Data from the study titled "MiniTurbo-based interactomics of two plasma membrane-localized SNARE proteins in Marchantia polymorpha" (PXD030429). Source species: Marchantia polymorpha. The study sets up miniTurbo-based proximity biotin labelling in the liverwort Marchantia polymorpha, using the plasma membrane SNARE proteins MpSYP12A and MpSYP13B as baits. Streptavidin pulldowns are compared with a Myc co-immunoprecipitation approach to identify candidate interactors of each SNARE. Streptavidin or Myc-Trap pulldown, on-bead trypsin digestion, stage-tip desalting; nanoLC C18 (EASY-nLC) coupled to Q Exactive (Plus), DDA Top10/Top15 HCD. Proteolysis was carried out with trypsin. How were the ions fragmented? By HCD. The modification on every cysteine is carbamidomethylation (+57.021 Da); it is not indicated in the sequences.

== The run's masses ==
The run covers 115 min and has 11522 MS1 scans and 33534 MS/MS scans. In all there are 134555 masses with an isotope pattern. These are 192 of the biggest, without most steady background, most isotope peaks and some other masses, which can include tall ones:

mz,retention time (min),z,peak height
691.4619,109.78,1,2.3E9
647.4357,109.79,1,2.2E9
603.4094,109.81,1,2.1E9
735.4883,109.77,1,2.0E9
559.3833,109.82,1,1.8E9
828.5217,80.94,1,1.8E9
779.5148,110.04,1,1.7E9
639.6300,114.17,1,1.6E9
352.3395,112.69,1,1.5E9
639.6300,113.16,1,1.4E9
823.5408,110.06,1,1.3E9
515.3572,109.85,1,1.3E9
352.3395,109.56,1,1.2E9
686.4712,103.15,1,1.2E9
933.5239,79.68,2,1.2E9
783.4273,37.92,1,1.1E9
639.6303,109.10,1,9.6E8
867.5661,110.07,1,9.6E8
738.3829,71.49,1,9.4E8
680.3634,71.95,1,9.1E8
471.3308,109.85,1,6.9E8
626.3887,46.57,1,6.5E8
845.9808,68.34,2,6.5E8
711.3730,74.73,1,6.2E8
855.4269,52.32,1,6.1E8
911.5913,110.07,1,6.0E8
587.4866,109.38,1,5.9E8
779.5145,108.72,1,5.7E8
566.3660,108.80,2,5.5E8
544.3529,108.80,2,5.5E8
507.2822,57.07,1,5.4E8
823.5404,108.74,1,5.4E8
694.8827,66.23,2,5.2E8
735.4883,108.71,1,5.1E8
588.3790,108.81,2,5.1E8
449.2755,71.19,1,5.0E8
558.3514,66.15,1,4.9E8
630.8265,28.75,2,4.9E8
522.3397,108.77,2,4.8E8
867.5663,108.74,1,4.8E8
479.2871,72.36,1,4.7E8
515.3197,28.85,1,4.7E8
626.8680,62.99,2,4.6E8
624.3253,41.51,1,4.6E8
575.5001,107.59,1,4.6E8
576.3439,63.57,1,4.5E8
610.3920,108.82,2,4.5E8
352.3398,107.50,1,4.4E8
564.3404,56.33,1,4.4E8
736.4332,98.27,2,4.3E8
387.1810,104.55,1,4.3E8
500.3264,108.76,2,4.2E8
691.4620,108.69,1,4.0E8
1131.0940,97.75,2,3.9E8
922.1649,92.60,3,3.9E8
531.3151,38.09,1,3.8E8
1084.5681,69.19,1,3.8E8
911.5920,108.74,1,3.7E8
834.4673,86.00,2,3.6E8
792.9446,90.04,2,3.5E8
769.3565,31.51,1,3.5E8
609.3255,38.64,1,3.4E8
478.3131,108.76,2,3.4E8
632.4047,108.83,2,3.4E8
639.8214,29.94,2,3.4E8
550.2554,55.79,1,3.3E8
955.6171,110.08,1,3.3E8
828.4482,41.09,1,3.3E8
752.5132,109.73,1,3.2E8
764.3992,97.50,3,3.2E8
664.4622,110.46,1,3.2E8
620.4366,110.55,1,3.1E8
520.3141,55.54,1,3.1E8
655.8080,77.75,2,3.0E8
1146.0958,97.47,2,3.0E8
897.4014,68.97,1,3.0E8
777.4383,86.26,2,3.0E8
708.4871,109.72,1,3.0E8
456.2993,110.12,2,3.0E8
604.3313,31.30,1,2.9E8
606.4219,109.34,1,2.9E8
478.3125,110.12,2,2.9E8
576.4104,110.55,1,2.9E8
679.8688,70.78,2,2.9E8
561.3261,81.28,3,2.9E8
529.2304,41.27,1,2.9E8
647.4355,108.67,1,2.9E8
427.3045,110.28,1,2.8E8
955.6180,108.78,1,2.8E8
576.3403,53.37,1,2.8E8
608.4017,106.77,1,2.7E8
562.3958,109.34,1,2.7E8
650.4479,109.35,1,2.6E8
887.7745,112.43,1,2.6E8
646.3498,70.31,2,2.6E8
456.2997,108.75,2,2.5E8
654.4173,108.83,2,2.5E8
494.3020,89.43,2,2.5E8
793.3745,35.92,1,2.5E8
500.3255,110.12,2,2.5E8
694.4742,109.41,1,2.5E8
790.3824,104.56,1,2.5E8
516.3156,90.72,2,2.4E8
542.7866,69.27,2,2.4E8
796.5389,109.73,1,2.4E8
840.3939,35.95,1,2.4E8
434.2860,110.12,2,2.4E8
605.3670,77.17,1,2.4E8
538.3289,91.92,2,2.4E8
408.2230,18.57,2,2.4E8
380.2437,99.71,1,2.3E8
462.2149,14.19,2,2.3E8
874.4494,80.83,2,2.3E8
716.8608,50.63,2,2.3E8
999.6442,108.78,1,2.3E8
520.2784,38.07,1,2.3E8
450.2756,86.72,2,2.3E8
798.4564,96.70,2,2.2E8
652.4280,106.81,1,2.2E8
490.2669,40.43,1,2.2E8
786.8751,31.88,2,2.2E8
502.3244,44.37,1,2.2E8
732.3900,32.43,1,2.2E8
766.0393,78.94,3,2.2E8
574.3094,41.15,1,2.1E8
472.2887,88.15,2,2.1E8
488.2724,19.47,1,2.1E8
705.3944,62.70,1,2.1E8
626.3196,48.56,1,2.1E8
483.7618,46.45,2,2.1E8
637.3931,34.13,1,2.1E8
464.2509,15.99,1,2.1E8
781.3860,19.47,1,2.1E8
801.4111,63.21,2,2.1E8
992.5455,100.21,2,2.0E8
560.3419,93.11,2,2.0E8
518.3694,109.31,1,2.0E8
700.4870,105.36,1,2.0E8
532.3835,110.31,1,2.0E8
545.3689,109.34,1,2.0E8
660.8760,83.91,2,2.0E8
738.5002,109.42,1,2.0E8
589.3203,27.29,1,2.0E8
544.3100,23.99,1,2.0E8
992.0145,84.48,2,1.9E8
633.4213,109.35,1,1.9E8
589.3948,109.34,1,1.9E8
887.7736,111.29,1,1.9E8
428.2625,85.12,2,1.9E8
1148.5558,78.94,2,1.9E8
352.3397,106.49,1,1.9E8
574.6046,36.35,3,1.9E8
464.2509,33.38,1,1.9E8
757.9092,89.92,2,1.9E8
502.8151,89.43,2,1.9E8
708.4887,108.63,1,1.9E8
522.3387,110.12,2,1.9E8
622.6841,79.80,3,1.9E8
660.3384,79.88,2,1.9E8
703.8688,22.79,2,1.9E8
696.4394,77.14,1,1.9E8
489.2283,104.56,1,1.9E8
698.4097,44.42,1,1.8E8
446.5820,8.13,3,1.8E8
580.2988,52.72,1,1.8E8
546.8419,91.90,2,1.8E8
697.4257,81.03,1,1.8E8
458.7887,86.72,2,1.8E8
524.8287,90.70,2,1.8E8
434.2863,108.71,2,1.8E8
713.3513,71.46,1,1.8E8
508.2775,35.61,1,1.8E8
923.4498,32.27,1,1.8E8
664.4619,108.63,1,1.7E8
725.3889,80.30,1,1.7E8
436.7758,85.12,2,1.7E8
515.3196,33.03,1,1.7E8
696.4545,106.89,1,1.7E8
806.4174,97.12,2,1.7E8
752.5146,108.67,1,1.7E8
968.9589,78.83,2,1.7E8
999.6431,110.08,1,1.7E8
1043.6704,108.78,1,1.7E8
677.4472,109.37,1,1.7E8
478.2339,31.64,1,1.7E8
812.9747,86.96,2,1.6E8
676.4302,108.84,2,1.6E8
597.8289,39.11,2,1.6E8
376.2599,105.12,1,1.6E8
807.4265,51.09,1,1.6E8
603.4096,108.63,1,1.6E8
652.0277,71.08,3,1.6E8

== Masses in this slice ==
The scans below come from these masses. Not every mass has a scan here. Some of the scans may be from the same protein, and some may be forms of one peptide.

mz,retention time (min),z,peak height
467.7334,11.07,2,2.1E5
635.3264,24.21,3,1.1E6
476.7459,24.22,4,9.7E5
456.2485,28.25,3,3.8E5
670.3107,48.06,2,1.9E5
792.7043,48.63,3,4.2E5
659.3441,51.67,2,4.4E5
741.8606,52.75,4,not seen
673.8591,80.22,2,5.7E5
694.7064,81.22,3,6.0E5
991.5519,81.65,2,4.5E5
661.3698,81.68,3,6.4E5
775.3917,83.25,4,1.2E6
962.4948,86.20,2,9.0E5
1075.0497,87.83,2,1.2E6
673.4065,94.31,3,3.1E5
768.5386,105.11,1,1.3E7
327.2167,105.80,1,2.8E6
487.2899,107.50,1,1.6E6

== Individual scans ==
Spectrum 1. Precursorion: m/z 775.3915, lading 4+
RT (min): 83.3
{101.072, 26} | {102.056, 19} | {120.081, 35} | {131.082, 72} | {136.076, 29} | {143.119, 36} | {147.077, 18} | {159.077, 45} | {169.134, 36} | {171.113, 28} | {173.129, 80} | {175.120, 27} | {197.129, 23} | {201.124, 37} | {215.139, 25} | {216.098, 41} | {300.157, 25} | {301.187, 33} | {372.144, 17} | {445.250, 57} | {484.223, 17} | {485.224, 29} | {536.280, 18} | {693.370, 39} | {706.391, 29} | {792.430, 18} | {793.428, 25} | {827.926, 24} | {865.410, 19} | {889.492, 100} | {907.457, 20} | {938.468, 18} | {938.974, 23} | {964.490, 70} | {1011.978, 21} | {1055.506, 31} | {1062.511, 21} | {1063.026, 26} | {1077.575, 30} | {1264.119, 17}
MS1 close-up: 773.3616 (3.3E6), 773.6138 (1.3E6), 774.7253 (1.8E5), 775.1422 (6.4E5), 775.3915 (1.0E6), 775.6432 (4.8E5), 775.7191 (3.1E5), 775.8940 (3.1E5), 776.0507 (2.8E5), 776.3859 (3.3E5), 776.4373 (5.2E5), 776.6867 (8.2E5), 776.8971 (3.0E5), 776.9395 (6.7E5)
Ranked matches:
* SAGIELPEMHLGAHPPVDEEVPVNYIQR isolated at M+1, probability 0.90
Source protein: Fe/B12 periplasmic-binding domain-containing protein (AXG93_4316s1220, A0A176VRZ4)
Marked peaks: 889.492 -> y7 | 131.082 -> a2 | 445.250 -> y7++ | 159.077 -> b2 | 216.098 -> b3 | 693.370 -> y5 | 1055.506 -> b20++ | 136.076 -> Imm-Y | 175.120 -> y1 | 101.072 -> Imm-Q | 300.157 -> GIE internal | 793.428 -> y6 isotope | 827.926 -> y14++ | 102.056 -> Imm-E | 792.430 -> y6 | 1264.119 -> y22++

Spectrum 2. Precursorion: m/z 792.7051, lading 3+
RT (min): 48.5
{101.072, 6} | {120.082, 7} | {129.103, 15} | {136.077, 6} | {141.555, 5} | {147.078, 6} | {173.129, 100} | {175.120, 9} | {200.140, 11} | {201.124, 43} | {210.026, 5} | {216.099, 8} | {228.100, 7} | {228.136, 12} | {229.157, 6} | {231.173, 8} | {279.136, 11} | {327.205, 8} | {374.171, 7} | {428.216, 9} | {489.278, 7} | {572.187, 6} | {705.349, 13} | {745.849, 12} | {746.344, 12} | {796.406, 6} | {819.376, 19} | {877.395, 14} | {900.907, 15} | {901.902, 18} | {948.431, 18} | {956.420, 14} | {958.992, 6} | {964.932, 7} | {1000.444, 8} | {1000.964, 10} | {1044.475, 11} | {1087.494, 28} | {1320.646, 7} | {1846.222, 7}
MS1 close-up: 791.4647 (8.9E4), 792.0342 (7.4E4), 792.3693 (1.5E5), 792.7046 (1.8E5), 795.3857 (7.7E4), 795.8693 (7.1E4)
Ranked matches:
* SISSAQYFGDQNKAGDSESQVR isolated at M+2, probability 0.99
Source protein: Arf-GAP domain-containing protein (AXG93_2515s1440, A0A176W7T4)
Marked peaks: 173.129 -> a2 | 201.124 -> b2 | 1087.494 -> y20++ | 819.376 -> y15++ | 948.431 -> y9 | 900.907 -> y16++ | 877.395 -> y8 | 956.420 -> y17-NH3++ | 705.349 -> y6 | 745.849 -> y14++ | 200.140 -> KA internal | 428.216 -> b5-H2O | 175.120 -> y1 | 1000.444 -> y18++ | 216.099 -> SQ internal | 964.932 -> y17++ | 120.082 -> Imm-F | 489.278 -> y4 | 101.072 -> Imm-Q | 136.077 -> Imm-Y

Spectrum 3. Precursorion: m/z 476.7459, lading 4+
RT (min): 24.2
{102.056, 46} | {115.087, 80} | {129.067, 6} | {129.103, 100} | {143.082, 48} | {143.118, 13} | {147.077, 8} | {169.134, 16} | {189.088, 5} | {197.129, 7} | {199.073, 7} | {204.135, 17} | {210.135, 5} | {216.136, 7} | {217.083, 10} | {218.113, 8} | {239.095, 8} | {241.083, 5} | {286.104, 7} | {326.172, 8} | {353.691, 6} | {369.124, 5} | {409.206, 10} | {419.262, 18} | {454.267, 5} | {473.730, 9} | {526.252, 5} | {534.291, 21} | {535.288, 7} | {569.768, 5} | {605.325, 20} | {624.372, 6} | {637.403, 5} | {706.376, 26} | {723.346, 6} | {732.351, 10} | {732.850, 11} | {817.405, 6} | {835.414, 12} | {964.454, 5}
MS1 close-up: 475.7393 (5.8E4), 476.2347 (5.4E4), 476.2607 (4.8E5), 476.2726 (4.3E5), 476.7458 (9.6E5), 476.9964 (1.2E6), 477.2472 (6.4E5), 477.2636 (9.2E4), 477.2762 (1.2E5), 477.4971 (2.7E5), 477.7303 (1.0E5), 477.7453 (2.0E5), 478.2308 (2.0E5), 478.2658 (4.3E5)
Ranked matches:
* AAGIKPVESSEETADSKGK, probability 0.99
Source protein: Mechanosensitive ion channel protein (AXG93_4360s1230, A0A176W1G9)
Marked peaks: 129.103 -> y1-H2O | 115.087 -> a2 | 143.082 -> b2 | 102.056 -> Imm-E | 706.376 -> y7 | 534.291 -> y5 | 605.325 -> y6 | 419.262 -> y4 | 204.135 -> y2 | 169.134 -> PV-CO internal | 835.414 -> y8 | 732.850 -> y14++ isotope | 732.351 -> y14++ | 217.083 -> ES internal | 409.206 -> y8-H2O++ | 473.730 -> y9-H2O++ | 326.172 -> PVE internal | 535.288 -> b11++ | 199.073 -> ES-H2O internal | 197.129 -> PV internal | 216.136 -> SK internal | 353.691 -> y7++ | 817.405 -> y8-H2O | 723.346 -> y14-H2O++ | 129.067 -> AG internal | 526.252 -> y10++ | 964.454 -> y9 | 454.267 -> KPVE internal | 210.135 -> y4++ | 569.768 -> y11++ | 189.088 -> ES-CO internal | 637.403 -> b7

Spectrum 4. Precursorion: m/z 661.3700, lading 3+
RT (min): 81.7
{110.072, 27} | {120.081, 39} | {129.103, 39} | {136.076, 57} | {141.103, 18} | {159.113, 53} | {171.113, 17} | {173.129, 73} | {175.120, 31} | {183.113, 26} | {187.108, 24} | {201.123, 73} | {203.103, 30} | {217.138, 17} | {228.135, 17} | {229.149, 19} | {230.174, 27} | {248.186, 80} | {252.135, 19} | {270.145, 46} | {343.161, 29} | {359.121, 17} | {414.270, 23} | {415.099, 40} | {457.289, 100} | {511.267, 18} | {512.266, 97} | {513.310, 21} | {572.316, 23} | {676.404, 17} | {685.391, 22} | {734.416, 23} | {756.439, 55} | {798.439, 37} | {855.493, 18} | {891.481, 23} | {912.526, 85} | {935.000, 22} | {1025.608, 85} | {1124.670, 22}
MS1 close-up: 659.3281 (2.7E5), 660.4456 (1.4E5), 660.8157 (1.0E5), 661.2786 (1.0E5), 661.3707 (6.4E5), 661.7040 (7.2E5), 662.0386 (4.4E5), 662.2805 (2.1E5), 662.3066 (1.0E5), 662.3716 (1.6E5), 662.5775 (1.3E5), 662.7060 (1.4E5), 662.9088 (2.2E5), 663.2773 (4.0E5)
Ranked matches:
* LSSVEDNLVLGVALDGPKR, probability 0.99
Source protein: Mechanosensitive ion channel protein (AXG93_4360s1230, A0A176W1G9)
Marked peaks: 457.289 -> y4 | 1025.608 -> y10 | 912.526 -> y9 | 201.123 -> b2 | 173.129 -> a2 | 756.439 -> y7 | 159.113 -> SV-CO internal | 270.145 -> b3-H2O | 798.439 -> y15++ | 175.120 -> y1 | 343.161 -> DNL internal | 183.113 -> b2-H2O | 187.108 -> SV internal | 572.316 -> y5 | 891.481 -> y17++ | 685.391 -> y6 | 1124.670 -> y11 | 935.000 -> y18++ | 513.310 -> y10++ | 229.149 -> y4++ | 855.493 -> y8 | 228.135 -> NL internal | 171.113 -> LG internal | 359.121 -> EDN internal | 676.404 -> y13++

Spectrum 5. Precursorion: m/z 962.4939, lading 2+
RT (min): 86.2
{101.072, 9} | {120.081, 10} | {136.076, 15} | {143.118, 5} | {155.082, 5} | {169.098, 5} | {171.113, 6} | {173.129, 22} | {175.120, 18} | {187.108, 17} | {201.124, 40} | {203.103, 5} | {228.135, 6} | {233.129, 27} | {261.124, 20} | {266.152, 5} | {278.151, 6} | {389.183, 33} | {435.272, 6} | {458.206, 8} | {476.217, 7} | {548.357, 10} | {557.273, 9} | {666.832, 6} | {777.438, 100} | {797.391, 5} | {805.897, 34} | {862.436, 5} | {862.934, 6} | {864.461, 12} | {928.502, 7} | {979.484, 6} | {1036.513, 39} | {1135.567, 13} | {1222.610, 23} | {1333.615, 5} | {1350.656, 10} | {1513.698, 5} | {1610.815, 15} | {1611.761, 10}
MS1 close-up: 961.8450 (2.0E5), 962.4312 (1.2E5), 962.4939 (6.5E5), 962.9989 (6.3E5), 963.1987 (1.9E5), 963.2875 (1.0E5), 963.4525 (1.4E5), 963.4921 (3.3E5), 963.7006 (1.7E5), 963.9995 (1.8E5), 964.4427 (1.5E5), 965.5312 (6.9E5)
Ranked matches:
* SLIPYQSVGDNSDLFLR, probability 0.99
Source protein: Fe/B12 periplasmic-binding domain-containing protein (AXG93_4316s1220, A0A176VRZ4)
Marked peaks: 201.124 -> b2 | 1036.513 -> y9 | 805.897 -> y14++ | 389.183 -> PYQ internal | 233.129 -> PY-CO internal | 1222.610 -> y11 | 173.129 -> a2 | 261.124 -> PY internal | 175.120 -> y1 | 187.108 -> SV internal | 136.076 -> Imm-Y | 1135.567 -> y10 | 864.461 -> y7 | 120.081 -> Imm-F | 1350.656 -> y12 | 548.357 -> y4 | 101.072 -> Imm-Q | 476.217 -> PYQS internal | 862.934 -> y15++ isotope | 979.484 -> y8 | 435.272 -> y3 | 666.832 -> y12-H2O++ | 862.436 -> y15++ | 797.391 -> y14-NH3++ | 169.098 -> SV-H2O internal

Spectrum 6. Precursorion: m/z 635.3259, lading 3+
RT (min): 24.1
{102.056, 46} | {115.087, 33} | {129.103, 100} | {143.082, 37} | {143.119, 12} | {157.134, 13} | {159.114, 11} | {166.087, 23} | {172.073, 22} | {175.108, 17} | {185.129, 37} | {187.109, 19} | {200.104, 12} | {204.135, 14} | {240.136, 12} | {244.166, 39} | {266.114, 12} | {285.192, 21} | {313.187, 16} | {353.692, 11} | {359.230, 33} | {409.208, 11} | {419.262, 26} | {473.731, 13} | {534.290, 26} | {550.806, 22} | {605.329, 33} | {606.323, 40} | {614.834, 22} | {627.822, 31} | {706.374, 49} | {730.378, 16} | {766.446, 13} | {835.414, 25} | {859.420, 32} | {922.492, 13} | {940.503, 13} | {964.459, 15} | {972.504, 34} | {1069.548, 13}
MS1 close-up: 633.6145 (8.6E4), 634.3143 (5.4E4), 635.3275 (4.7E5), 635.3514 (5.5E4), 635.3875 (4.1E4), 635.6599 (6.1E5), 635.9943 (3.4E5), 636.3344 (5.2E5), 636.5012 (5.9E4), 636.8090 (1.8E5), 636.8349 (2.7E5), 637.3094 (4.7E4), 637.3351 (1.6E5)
The same neutral mass as scan 3, at another charge and at about the same time. Shared peaks include scan 3's y2, y4, y5, y6, y7, y7++, y8 and y9.
Ranked matches:
* AAGIKPVESSEETADSKGK, probability 0.99
Source protein: Mechanosensitive ion channel protein (AXG93_4360s1230, A0A176W1G9)
Marked peaks: 129.103 -> y1-H2O | 706.374 -> y7 | 102.056 -> Imm-E | 143.082 -> b2 | 115.087 -> a2 | 605.329 -> y6 | 534.290 -> y5 | 419.262 -> y4 | 835.414 -> y8 | 285.192 -> a4 | 187.109 -> y2-NH3 | 313.187 -> b4 | 964.459 -> y9 | 204.135 -> y2 | 922.492 -> b10-H2O | 473.731 -> y9-H2O++ | 940.503 -> b10 | 766.446 -> b8 | 1069.548 -> b11 | 200.104 -> b3 | 409.208 -> y8-H2O++ | 353.692 -> y7++

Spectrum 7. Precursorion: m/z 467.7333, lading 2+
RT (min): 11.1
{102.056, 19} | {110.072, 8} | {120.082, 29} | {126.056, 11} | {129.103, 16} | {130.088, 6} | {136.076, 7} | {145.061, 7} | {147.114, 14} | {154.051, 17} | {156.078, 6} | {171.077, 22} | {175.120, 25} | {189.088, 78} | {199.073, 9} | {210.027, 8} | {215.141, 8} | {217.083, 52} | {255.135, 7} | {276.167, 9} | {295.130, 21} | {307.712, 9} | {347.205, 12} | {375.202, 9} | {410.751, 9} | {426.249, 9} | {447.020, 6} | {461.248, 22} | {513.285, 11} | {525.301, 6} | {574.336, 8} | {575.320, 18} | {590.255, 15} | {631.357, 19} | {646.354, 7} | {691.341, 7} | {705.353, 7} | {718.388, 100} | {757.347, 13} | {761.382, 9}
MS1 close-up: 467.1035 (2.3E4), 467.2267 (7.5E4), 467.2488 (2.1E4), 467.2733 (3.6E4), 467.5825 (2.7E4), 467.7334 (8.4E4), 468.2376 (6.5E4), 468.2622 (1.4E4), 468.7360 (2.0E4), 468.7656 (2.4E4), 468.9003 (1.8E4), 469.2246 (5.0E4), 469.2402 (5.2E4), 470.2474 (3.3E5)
Ranked matches:
* SESGLNATR, probability 0.99
Source protein: Mechanosensitive ion channel protein (AXG93_4360s1230, A0A176W1G9)
Marked peaks: 718.388 -> y7 | 189.088 -> a2 | 217.083 -> b2 | 175.120 -> y1 | 461.248 -> y4 | 631.357 -> y6 | 102.056 -> Imm-E | 347.205 -> y3 | 199.073 -> b2-H2O | 276.167 -> y2 | 574.336 -> y5 | 145.061 -> SG internal

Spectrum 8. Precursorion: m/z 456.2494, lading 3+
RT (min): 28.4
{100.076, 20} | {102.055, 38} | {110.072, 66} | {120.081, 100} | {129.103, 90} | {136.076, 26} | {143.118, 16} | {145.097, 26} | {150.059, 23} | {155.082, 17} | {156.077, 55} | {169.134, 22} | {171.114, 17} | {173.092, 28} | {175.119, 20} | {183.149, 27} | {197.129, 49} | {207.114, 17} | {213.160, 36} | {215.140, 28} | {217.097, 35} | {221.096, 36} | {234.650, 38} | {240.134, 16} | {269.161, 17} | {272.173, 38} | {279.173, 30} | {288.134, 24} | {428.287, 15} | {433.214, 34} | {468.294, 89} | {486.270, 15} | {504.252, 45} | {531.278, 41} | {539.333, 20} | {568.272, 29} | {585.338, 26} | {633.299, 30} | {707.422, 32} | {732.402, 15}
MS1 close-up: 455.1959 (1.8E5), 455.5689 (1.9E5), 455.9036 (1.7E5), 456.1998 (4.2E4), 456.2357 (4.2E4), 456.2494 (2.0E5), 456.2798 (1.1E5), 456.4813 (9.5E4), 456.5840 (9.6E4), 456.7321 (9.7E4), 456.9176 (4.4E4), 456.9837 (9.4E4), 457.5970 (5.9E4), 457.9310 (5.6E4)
Ranked matches:
* ATEEKTPAAPVPR, probability 0.99
Source protein: Mechanosensitive ion channel protein (AXG93_4360s1230, A0A176W1G9)
Marked peaks: 468.294 -> y4 | 234.650 -> y4++ | 272.173 -> y2 | 102.055 -> Imm-E | 707.422 -> y7 | 173.092 -> b2 | 145.097 -> a2 | 175.119 -> y1 | 539.333 -> y5 | 155.082 -> b2-H2O | 240.134 -> PAA internal
Probable co-eluting peptide: VTREVFEASNGR (3+, m/z 455.57): 433.214 -> y4 | 486.270 -> b4 | 504.252 -> y5 | 585.338 -> b5 | 633.299 -> y6 | 732.402 -> b6

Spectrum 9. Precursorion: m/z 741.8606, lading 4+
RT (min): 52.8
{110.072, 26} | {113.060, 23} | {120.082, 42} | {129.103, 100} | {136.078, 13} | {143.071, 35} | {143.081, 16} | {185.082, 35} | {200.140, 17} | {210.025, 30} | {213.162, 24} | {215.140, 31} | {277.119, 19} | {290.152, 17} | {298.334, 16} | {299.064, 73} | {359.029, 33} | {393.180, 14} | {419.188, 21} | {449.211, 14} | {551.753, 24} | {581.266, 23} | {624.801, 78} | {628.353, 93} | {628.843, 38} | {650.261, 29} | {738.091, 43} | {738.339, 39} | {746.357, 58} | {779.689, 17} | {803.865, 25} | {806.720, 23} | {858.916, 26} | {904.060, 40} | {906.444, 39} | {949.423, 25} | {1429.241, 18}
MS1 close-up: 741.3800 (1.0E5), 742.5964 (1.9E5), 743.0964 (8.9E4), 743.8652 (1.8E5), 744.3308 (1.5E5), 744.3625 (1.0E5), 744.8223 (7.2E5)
Ranked matches:
* AAFEKPPVNIPEGHNDPGLHSDASHAEK, probability 0.60
Source protein: Mechanosensitive ion channel protein (AXG93_4360s1230, A0A176W1G9), if the peptide is right
Marked peaks: 129.103 -> y1-H2O | 624.801 -> y12++ | 120.082 -> Imm-F | 110.072 -> Imm-H | 858.916 -> b16++ | 949.423 -> y18++ | 806.720 -> y23+++ | 419.188 -> b4 | 290.152 -> b3 | 143.081 -> b2

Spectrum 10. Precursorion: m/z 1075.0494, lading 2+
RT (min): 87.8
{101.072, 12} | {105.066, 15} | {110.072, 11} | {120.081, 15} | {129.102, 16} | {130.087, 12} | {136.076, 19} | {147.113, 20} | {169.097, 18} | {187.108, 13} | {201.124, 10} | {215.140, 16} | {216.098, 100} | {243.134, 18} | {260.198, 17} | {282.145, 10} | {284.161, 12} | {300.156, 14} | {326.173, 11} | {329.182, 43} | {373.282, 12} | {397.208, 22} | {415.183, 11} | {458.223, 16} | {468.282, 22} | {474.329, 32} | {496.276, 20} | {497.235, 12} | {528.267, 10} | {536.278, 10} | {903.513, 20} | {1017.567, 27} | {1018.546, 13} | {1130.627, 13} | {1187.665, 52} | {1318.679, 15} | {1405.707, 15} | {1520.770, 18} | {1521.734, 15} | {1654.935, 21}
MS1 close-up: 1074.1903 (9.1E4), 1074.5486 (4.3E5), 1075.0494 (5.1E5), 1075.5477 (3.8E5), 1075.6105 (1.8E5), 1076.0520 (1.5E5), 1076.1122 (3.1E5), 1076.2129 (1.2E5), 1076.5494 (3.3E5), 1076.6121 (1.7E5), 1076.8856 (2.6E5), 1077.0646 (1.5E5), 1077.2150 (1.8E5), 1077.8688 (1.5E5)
Ranked matches:
* SQLEGLDSMGLNSNDITLLK isolated at M+1, probability 0.99
Source protein: Mechanosensitive ion channel protein (AXG93_4360s1230, A0A176W1G9)
Marked peaks: 216.098 -> b2 | 1187.665 -> y11 | 329.182 -> b3 | 474.329 -> y4 | 1017.567 -> y9 | 147.113 -> y1 | 903.513 -> y8 | 243.134 -> LE internal | 1520.770 -> y14 | 260.198 -> y2 | 215.140 -> IT internal | 129.102 -> y1-H2O | 458.223 -> b4 | 300.156 -> LEG internal | 1130.627 -> y10 | 497.235 -> b5-H2O | 130.087 -> y1-NH3 | 101.072 -> Imm-Q | 373.282 -> y3 | 415.183 -> EGLD internal | 282.145 -> LEG-H2O internal

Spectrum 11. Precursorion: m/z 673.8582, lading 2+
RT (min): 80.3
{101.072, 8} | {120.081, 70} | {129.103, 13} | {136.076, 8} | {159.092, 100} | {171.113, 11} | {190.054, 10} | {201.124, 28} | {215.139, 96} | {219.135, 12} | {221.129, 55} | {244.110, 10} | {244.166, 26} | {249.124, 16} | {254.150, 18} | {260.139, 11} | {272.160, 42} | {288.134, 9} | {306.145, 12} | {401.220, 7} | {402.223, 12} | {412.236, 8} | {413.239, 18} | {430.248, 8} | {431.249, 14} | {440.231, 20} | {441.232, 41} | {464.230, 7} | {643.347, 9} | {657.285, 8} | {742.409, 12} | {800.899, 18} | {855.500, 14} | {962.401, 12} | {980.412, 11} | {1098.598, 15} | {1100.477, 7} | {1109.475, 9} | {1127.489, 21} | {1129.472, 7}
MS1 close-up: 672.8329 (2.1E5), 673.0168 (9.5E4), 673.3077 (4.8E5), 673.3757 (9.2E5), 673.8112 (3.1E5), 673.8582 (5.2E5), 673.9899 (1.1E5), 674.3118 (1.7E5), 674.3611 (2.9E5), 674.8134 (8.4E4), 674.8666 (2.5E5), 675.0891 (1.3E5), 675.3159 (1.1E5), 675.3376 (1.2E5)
Ranked matches:
* TFGWLVNGEVPK, probability 0.99
Source protein: Fe/B12 periplasmic-binding domain-containing protein (AXG93_4316s1220, A0A176VRZ4)
Marked peaks: 159.092 -> Imm-W | 120.081 -> Imm-F | 221.129 -> a2 | 244.166 -> y2 | 249.124 -> b2 | 1098.598 -> y10 | 855.500 -> y8 | 129.103 -> y1-H2O | 742.409 -> y7 | 306.145 -> b3 | 244.110 -> GW internal | 288.134 -> b3-H2O | 643.347 -> y6

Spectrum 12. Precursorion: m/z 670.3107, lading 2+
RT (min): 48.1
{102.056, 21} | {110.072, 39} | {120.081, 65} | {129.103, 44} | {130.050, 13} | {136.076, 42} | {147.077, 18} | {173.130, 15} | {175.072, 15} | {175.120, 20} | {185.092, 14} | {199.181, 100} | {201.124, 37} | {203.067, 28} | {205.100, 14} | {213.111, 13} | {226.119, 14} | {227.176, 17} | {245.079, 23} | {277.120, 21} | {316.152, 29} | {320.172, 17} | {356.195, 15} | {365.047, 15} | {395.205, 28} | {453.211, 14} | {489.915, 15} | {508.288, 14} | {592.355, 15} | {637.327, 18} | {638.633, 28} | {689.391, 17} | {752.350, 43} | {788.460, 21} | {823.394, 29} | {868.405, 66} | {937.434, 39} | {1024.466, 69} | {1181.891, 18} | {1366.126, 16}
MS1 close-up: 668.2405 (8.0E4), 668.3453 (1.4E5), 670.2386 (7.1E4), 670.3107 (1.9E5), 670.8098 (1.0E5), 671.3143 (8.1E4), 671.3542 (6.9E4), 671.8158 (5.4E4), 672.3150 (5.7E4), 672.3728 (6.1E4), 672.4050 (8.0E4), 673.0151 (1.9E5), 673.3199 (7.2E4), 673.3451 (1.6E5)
Ranked matches:
* SDLSNADEIGYR, probability 0.99
Source protein: Large ribosomal subunit protein bL21m (AXG93_3410s1090, A0A176W7F7)
Marked peaks: 1024.466 -> y9 | 752.350 -> y6 | 136.076 -> Imm-Y | 937.434 -> y8 | 823.394 -> y7 | 316.152 -> b3 | 395.205 -> y3 | 203.067 -> b2 | 102.056 -> Imm-E | 175.120 -> y1 | 637.327 -> y5 | 320.172 -> y2-H2O | 175.072 -> a2 | 508.288 -> y4

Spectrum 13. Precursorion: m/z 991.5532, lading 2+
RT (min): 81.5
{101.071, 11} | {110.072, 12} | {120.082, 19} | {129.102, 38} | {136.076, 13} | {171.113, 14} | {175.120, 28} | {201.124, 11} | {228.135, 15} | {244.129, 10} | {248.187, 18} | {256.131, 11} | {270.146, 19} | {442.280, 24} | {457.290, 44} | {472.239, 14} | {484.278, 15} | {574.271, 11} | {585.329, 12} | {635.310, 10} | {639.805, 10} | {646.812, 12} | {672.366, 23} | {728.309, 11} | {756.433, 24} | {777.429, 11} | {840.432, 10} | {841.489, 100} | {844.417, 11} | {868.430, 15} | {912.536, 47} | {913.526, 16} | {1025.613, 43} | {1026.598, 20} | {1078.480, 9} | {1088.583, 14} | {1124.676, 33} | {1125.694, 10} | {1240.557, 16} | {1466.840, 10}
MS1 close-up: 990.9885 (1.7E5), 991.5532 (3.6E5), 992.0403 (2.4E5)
The same neutral mass as scan 4, in a different charge state and at about the same time. Shared peaks include that scan's b2, y1, y4, y7, y9, y10 and y11.
Ranked matches:
* LSSVEDNLVLGVALDGPKR, probability 0.90
Source protein: Mechanosensitive ion channel protein (AXG93_4360s1230, A0A176W1G9)
Marked peaks: 912.536 -> y9 | 457.290 -> y4 | 1025.613 -> y10 | 1124.676 -> y11 | 175.120 -> y1 | 756.433 -> y7 | 270.146 -> b3-H2O | 228.135 -> GVA internal | 728.309 -> b7-NH3 | 201.124 -> b2 | 1466.840 -> y14

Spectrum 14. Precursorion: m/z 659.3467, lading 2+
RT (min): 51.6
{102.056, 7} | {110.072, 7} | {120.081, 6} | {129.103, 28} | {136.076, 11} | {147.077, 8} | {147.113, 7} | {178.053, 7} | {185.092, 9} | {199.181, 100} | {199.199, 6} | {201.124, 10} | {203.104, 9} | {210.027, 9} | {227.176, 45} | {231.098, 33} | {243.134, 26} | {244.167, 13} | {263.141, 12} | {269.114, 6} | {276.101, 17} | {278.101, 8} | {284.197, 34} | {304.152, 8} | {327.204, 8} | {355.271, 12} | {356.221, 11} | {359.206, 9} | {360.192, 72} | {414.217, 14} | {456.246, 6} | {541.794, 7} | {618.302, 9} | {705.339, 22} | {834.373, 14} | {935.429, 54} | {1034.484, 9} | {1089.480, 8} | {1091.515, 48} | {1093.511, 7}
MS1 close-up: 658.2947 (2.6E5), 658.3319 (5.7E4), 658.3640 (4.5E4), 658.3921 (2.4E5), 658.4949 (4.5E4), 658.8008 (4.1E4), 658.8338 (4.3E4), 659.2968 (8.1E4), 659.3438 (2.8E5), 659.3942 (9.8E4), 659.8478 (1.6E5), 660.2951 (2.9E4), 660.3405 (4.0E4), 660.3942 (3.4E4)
Ranked matches:
* LIGVTESCVRPS, probability 0.99
Source protein: Fe/B12 periplasmic-binding domain-containing protein (AXG93_4316s1220, A0A176VRZ4)
Marked peaks: 199.181 -> a2 | 935.429 -> y8 | 1091.515 -> y10 | 227.176 -> b2 | 284.197 -> b3 | 231.098 -> TE internal | 705.339 -> y6 | 834.373 -> y7 | 201.124 -> VT internal | 203.104 -> y2 | 359.206 -> y3 | 185.092 -> y2-H2O | 1034.484 -> y9 | 618.302 -> y5 | 102.056 -> Imm-E

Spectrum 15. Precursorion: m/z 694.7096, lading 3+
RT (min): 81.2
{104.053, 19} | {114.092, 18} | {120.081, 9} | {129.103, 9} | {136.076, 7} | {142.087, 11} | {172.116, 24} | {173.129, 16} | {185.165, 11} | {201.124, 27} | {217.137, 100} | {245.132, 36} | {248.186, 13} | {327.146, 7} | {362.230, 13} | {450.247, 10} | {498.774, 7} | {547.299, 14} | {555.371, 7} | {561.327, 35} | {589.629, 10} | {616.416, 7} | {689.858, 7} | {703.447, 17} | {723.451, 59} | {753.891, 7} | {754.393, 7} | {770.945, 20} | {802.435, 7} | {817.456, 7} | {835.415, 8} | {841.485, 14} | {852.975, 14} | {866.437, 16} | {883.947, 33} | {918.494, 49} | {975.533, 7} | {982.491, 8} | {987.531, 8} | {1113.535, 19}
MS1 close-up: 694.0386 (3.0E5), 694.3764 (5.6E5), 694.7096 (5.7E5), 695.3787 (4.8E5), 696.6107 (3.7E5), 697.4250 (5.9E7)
Ranked matches:
* SLIPYQSVGDNSDLFLRR isolated at M+2, probability 0.85
Source protein: Fe/B12 periplasmic-binding domain-containing protein (AXG93_4316s1220, A0A176VRZ4)
Marked peaks: 883.947 -> y15++ | 201.124 -> b2 | 173.129 -> a2 | 589.629 -> y15+++ | 120.081 -> Imm-F | 835.415 -> y14++ | 754.393 -> y13++ isotope | 136.076 -> Imm-Y | 753.891 -> y13++ | 689.858 -> y12++

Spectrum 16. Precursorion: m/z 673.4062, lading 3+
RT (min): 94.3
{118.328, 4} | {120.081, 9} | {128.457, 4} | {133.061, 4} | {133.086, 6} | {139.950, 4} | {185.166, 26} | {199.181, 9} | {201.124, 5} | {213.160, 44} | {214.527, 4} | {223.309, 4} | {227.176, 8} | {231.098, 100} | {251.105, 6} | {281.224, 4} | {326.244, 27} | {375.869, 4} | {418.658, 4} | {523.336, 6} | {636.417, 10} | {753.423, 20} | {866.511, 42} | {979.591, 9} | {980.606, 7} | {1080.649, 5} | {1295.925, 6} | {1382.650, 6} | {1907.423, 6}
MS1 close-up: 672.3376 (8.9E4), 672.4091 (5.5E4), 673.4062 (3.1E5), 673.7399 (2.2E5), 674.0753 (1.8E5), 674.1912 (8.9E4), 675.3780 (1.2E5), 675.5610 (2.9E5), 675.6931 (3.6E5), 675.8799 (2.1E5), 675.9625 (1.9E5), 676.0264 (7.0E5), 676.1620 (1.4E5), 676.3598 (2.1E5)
Ranked matches:
* VLLLGSLNQTIIGRPIVPD, probability 0.90
Source protein: Large ribosomal subunit protein bL21m (AXG93_3410s1090, A0A176W7F7)
Marked peaks: 231.098 -> y2 | 213.160 -> b2 | 866.511 -> y8 | 326.244 -> b3 | 185.166 -> a2 | 753.423 -> y7 | 979.591 -> y9 | 199.181 -> LL-CO internal | 227.176 -> LL internal | 1080.649 -> y10 | 201.124 -> SL internal

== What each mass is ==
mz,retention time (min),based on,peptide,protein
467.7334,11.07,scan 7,SESGLNATR,Mechanosensitive ion channel protein (A0A176W1G9)
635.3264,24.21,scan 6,AAGIKPVESSEETADSKGK,Mechanosensitive ion channel protein (A0A176W1G9)
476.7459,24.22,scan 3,AAGIKPVESSEETADSKGK,Mechanosensitive ion channel protein (A0A176W1G9)
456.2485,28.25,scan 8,ATEEKTPAAPVPR,Mechanosensitive ion channel protein (A0A176W1G9)
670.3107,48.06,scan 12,SDLSNADEIGYR,Large ribosomal subunit protein bL21m (A0A176W7F7)
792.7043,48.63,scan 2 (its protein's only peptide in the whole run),SISSAQYFGDQNKAGDSESQVR isolated at M+2,Arf-GAP domain-containing protein (A0A176W7T4) (rests on one peptide)
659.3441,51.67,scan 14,LIGVTESCVRPS,Fe/B12 periplasmic-binding domain-containing protein (A0A176VRZ4)
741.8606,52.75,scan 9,AAFEKPPVNIPEGHNDPGLHSDASHAEK (uncertain),"Mechanosensitive ion channel protein (A0A176W1G9), if the peptide is right"
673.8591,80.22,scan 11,TFGWLVNGEVPK,Fe/B12 periplasmic-binding domain-containing protein (A0A176VRZ4)
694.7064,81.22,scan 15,SLIPYQSVGDNSDLFLRR isolated at M+2,Fe/B12 periplasmic-binding domain-containing protein (A0A176VRZ4)
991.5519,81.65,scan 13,LSSVEDNLVLGVALDGPKR,Mechanosensitive ion channel protein (A0A176W1G9)
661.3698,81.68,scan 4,LSSVEDNLVLGVALDGPKR,Mechanosensitive ion channel protein (A0A176W1G9)
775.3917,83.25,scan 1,SAGIELPEMHLGAHPPVDEEVPVNYIQR isolated at M+1,Fe/B12 periplasmic-binding domain-containing protein (A0A176VRZ4)
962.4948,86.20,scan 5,SLIPYQSVGDNSDLFLR,Fe/B12 periplasmic-binding domain-containing protein (A0A176VRZ4)
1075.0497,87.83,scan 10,SQLEGLDSMGLNSNDITLLK isolated at M+1,Mechanosensitive ion channel protein (A0A176W1G9)
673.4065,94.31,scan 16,VLLLGSLNQTIIGRPIVPD,Large ribosomal subunit protein bL21m (A0A176W7F7)
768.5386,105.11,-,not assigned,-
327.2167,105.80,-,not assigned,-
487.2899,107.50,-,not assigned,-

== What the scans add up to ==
- Scans 1, 5, 11, 14 and 15: 5 peptides of Fe/B12 periplasmic-binding domain-containing protein (AXG93_4316s1220, A0A176VRZ4). These scans cover residues 216-243, 546-563, 683-694 and 739-750 of its 1044 residues.
- Scans 3, 4, 6, 7, 8, 10 and 13: 5 peptides of Mechanosensitive ion channel protein (AXG93_4360s1230, A0A176W1G9). These scans cover residues 655-673, 707-726 and 839-879 of its 936 residues. Scan 9 may belong here too.
- Scans 12 and 16: 2 peptides of Large ribosomal subunit protein bL21m (AXG93_3410s1090, A0A176W7F7). These scans cover residues 114-125 and 180-198 of its 262 residues.